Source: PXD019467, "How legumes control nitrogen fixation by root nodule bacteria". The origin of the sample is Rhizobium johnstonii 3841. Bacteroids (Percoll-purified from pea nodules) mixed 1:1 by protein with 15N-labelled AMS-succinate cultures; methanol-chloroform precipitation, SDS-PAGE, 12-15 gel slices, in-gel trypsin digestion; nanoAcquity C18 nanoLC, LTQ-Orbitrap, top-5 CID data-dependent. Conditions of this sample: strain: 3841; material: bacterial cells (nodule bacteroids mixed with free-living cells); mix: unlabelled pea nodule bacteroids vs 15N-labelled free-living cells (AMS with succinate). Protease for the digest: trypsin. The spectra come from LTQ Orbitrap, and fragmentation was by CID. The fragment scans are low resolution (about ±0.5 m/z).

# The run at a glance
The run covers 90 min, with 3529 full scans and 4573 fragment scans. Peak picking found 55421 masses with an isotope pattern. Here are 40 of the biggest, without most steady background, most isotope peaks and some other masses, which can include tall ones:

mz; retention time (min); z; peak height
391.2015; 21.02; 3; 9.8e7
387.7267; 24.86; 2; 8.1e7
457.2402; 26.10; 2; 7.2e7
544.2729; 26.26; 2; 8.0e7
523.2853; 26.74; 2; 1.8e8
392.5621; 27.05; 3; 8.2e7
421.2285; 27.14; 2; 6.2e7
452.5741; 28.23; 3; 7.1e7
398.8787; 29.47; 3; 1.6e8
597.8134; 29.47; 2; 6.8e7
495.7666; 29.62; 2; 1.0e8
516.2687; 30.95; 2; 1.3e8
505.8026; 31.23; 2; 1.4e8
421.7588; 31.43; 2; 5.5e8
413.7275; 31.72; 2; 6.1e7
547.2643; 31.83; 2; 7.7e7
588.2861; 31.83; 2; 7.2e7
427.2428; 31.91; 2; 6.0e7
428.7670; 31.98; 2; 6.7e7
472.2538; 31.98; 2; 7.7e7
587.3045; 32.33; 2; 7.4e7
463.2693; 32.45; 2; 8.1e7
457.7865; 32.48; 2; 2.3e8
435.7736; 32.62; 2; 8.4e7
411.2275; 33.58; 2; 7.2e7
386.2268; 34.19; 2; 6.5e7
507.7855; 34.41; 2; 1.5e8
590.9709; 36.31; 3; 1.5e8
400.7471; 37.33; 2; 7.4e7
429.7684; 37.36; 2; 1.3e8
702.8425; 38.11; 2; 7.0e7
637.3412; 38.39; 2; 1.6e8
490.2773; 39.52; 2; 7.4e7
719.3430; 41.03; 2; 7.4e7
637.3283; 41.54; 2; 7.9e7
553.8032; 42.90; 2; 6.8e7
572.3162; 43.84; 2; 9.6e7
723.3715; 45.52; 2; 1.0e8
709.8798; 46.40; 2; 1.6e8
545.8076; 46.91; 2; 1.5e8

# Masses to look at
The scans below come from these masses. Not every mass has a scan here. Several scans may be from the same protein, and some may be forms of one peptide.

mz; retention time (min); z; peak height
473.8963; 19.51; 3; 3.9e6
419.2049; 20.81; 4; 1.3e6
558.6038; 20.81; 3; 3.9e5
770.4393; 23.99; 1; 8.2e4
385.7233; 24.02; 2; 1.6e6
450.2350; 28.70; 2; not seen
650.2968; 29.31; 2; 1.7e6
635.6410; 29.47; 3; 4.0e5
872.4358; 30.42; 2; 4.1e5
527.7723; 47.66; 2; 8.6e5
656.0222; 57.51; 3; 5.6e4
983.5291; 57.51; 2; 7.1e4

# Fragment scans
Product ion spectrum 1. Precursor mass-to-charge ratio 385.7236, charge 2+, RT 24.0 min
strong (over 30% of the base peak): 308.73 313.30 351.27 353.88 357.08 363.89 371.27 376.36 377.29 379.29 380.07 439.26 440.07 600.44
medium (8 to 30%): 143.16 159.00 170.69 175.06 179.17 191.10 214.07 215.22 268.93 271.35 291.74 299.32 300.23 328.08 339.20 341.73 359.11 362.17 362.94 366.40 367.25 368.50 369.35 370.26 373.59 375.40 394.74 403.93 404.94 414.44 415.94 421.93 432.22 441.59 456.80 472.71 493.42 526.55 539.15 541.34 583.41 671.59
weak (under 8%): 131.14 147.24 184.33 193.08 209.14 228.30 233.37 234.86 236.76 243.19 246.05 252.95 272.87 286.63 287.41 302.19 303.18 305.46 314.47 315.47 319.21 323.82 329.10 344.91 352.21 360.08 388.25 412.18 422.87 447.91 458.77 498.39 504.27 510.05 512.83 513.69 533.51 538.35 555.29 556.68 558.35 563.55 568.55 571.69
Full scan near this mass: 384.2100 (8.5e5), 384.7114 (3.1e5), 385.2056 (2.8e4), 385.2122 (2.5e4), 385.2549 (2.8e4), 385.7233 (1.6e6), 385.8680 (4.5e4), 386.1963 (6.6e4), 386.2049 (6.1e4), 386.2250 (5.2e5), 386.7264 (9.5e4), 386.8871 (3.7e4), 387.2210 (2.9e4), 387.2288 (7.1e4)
Shortlist:
1. VAQDPLK	probable
Protein: Acetyl-coenzyme A carboxylase carboxyl transferase subunit beta (accD, Q1MND4)
Identified fragments: 143.16 is a2; 147.24 is y1; 271.35 is a3; 299.32 is b3; 414.44 is b4; 493.42 is b5-H2O; 600.44 is y5; 671.59 is y6

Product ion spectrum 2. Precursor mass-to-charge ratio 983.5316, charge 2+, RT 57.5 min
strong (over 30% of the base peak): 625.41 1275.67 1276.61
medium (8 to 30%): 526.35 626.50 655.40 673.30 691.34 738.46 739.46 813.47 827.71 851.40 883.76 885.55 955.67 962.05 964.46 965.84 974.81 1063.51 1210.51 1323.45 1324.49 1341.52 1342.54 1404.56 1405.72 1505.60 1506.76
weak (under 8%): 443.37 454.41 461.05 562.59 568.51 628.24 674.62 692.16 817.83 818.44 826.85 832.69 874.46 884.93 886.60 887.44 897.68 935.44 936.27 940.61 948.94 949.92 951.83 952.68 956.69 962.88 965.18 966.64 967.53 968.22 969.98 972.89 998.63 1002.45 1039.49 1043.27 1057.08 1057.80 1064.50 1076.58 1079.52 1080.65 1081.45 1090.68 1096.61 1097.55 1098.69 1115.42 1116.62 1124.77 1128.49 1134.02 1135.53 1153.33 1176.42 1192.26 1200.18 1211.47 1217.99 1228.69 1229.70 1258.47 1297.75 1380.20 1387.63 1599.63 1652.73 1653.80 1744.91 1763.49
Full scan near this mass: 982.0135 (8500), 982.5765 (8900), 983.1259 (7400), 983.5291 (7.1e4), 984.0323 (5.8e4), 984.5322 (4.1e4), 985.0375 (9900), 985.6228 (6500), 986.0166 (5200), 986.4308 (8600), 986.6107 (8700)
Shortlist:
1. SLLFTEPVDLLIGNSYGK	secure
Protein: Nitrogenase molybdenum-iron protein beta chain (nifK, Q1M7Z4)
Identified fragments: 443.37 is b4-H2O; 625.41 is y6; 626.50 is y6 isotope; 673.30 is b6-H2O; 691.34 is b6; 692.16 is b6 isotope; 738.46 is y7; 851.40 is y8; 883.76 is y16++; 964.46 is y9; 974.81 is prec-H2O++; 1002.45 is b9; 1079.52 is y10; 1080.65 is y10 isotope; 1097.55 is b10-H2O; 1098.69 is b10-H2O isotope; 1115.42 is b10; 1116.62 is b10 isotope; 1210.51 is b11-H2O; 1211.47 is b11-H2O isotope; 1228.69 is b11; 1229.70 is b11 isotope; 1275.67 is y12; 1276.61 is y12 isotope; 1341.52 is b12; 1342.54 is b12 isotope; 1387.63 is y13-NH3; 1404.56 is y13; 1405.72 is y13 isotope; 1505.60 is y14; 1506.76 is y14 isotope; 1652.73 is y15; 1653.80 is y15 isotope; 1744.91 is b16-H2O

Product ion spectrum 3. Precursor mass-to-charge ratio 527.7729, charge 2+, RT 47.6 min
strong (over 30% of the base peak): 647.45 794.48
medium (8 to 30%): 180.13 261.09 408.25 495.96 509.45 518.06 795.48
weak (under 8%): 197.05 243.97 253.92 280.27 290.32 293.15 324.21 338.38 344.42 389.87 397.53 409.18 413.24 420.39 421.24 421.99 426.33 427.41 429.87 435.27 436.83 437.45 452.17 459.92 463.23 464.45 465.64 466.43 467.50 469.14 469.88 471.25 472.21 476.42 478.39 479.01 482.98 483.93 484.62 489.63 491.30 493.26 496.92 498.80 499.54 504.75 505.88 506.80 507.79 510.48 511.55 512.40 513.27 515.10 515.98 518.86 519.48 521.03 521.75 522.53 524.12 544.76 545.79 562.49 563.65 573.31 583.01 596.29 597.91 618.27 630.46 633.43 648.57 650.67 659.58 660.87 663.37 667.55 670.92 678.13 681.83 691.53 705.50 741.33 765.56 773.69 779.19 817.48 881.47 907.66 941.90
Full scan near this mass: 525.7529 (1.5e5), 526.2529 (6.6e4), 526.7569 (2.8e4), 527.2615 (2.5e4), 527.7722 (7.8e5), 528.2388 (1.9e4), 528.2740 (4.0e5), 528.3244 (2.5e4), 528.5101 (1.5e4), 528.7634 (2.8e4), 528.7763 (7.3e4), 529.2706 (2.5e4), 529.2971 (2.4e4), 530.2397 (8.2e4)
Shortlist:
1. LM(+15.99)FPIFDR	secure
Protein: Nitrogenase molybdenum-iron protein beta chain (nifK, Q1M7Z4)
Identified fragments: 261.09 is b2; 408.25 is b3; 409.18 is b3 isotope; 437.45 is y3; 618.27 is b5; 630.46 is y5-NH3; 647.45 is y5; 648.57 is y5 isotope; 794.48 is y6; 795.48 is y6 isotope

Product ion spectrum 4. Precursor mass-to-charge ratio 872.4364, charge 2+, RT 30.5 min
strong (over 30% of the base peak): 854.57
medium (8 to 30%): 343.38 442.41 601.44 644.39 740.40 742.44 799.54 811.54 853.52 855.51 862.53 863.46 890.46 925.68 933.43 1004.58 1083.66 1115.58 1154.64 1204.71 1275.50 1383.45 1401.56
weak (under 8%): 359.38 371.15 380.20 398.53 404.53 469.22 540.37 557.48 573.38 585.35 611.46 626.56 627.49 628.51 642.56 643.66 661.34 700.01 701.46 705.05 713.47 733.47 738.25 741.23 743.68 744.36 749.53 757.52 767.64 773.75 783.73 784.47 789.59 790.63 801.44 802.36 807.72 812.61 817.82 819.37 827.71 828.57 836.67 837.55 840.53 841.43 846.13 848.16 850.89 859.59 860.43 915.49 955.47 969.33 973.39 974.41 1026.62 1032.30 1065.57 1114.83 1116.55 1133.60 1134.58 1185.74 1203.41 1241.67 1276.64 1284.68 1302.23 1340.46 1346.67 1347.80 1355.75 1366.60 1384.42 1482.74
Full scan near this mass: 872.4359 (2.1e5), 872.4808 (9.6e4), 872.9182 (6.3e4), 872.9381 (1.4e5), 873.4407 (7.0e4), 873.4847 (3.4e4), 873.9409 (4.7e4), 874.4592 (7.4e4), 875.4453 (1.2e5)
Shortlist:
1. IFHAAAEAGSFTHAADK	probable
2. FVAANSAGTAPEADVPAR	outside chance
More than one peptide fits the precursor and some of the fragments.
Protein: HTH-type transcriptional regulator TtuA (RL3429, Q1MDR0)
Identified fragments, assuming the first: 380.20 is b3-H2O; 469.22 is b4; 540.37 is b5; 611.46 is b6; 642.56 is y6; 740.40 is b7; 741.23 is b7 isotope; 742.44 is y15++; 789.59 is y7; 799.54 is b16++; 811.54 is b8; 812.61 is b8 isotope; 863.46 is prec-H2O++; 915.49 is y9-H2O; 933.43 is y9; 955.47 is b10; 1004.58 is y10; 1115.58 is y11-H2O; 1133.60 is y11; 1134.58 is y11 isotope; 1185.74 is b12-H2O; 1204.71 is y12; 1275.50 is y13; 1276.64 is y13 isotope; 1346.67 is y14; 1347.80 is y14 isotope; 1482.74 is b15

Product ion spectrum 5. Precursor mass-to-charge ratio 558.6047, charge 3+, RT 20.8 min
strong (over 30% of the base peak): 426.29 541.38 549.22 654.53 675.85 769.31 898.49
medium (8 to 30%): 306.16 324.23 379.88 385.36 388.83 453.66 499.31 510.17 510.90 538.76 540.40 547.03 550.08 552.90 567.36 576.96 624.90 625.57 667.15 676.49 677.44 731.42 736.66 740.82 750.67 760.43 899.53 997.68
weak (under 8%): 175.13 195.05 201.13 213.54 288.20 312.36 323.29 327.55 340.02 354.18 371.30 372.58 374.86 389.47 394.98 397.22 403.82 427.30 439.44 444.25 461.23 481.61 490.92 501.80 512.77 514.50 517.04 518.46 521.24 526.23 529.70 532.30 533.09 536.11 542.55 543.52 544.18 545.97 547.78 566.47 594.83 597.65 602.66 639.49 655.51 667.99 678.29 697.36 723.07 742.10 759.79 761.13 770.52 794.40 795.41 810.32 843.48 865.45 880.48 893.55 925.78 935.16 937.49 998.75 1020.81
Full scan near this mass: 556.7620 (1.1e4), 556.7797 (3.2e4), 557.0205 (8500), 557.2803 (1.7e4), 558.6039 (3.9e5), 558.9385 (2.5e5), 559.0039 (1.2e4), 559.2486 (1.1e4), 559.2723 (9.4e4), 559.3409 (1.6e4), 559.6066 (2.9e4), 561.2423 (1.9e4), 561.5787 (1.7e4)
Shortlist:
1. HGEPQKVEDLDNHR	secure
Protein: HTH-type transcriptional regulator TtuA (RL3429, Q1MDR0)
Identified fragments: 175.13 is y1; 306.16 is b3-H2O; 312.36 is y2; 324.23 is b3; 379.88 is b7-H2O++; 385.36 is y6++; 388.83 is b7++; 426.29 is y3; 427.30 is y3 isotope; 453.66 is b8++; 499.31 is y8++; 510.90 is b9++; 532.30 is b5-NH3; 541.38 is y4; 542.55 is y4 isotope; 549.22 is b5; 550.08 is b5 isotope; 552.90 is prec-H2O+++; 567.36 is b10++; 624.90 is b11++; 654.53 is y5; 655.51 is y5 isotope; 667.15 is y11-H2O++; 675.85 is y11++; 731.42 is y12-H2O++; 740.82 is y12++; 750.67 is b13++; 769.31 is y6 or y13++; 898.49 is y7; 899.53 is y7 isotope; 997.68 is y8; 998.75 is y8 isotope

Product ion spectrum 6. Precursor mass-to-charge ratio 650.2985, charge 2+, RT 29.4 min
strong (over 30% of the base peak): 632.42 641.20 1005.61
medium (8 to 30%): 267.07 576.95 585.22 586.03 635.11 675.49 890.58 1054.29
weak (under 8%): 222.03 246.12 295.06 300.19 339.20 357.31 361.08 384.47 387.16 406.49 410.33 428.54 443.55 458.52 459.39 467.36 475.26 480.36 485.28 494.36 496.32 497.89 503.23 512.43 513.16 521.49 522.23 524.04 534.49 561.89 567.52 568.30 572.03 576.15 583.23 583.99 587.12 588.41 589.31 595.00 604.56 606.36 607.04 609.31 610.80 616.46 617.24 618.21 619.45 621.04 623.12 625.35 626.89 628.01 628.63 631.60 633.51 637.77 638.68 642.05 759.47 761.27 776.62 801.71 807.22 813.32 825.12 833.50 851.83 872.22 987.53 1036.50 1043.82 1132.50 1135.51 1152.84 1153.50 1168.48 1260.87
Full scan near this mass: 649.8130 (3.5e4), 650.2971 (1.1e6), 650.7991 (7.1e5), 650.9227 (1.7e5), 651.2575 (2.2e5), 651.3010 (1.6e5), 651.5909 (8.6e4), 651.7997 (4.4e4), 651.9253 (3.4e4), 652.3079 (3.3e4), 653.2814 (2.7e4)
Shortlist:
1. MYDGGTSINDVK	secure
Protein: Nitrogenase molybdenum-iron protein beta chain (nifK, Q1M7Z4)
Identified fragments: 246.12 is y2; 267.07 is a2; 295.06 is b2; 410.33 is b3; 475.26 is y4; 585.22 is y11++; 588.41 is y5; 589.31 is y5 isotope; 625.35 is b6; 641.20 is prec-H2O++; 675.49 is y6; 776.62 is y7; 833.50 is y8; 890.58 is y9; 987.53 is y10-H2O; 1005.61 is y10; 1054.29 is b10; 1135.51 is b11-H2O

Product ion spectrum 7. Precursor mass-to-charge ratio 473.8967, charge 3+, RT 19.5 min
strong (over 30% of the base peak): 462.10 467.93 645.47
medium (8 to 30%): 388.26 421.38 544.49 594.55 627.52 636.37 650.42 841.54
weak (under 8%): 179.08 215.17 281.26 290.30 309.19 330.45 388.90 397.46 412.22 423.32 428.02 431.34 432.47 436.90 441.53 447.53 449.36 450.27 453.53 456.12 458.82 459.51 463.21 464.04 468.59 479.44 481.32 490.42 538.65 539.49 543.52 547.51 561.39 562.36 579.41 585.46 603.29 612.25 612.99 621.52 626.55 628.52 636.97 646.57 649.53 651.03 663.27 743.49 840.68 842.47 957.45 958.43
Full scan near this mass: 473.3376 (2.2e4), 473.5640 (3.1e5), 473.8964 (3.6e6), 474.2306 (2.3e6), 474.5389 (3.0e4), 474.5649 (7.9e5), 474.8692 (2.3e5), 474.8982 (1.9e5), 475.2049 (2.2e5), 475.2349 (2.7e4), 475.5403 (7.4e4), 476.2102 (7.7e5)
Shortlist: unidentified

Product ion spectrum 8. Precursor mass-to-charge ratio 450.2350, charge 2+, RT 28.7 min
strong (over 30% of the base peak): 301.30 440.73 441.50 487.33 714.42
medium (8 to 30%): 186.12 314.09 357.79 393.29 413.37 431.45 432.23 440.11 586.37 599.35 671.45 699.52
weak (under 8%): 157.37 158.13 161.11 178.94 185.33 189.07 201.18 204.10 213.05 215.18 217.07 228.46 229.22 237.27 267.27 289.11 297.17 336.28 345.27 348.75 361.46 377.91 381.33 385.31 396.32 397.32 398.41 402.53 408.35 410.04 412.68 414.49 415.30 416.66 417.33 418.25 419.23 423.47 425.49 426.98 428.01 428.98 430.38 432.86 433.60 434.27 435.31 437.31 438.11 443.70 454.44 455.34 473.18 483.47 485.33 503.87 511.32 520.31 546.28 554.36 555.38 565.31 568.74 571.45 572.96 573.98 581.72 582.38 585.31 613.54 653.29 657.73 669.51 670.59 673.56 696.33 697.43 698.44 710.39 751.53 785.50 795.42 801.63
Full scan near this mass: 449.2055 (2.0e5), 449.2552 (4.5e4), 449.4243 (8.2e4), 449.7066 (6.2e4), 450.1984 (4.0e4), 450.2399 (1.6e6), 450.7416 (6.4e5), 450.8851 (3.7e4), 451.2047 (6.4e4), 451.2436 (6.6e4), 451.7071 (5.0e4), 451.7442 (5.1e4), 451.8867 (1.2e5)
Shortlist:
1. NAQVWPGK	probable
Protein: Nitrogenase molybdenum-iron protein beta chain (nifK, Q1M7Z4)
Identified fragments: 158.13 is a2; 186.12 is b2; 297.17 is b3-NH3; 301.30 is y3; 314.09 is b3; 357.79 is y6++; 393.29 is y7++; 396.32 is b4-NH3; 413.37 is b4; 414.49 is b4 isotope; 441.50 is prec-H2O++; 487.33 is y4; 582.38 is b5-NH3; 586.37 is y5; 599.35 is b5; 714.42 is y6; 785.50 is y7

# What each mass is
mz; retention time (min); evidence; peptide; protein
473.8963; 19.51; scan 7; unknown; -
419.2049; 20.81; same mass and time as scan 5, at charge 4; HGEPQKVEDLDNHR; HTH-type transcriptional regulator TtuA (Q1MDR0)
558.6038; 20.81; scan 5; HGEPQKVEDLDNHR; HTH-type transcriptional regulator TtuA (Q1MDR0)
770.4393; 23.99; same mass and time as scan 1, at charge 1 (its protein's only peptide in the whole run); VAQDPLK; accD (rests on one peptide)
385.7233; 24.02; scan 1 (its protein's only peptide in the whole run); VAQDPLK; accD (rests on one peptide)
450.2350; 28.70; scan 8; NAQVWPGK; nifK
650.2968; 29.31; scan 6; MYDGGTSINDVK; nifK
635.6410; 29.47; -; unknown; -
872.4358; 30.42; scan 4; IFHAAAEAGSFTHAADK; HTH-type transcriptional regulator TtuA (Q1MDR0)
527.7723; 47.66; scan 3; LM(+15.99)FPIFDR; nifK
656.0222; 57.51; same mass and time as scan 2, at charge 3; SLLFTEPVDLLIGNSYGK; nifK
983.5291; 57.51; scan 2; SLLFTEPVDLLIGNSYGK; nifK

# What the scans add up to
- Scans 2, 3, 6 and 8: 4 peptides of Nitrogenase molybdenum-iron protein beta chain (nifK, Q1M7Z4). These scans cover residues 269-280, 415-422, 429-446 and 459-466 of its 513 residues.
- Scans 4 and 5: 2 peptides of HTH-type transcriptional regulator TtuA (RL3429, Q1MDR0). These scans cover residues 15-31 and 181-194 of its 303 residues.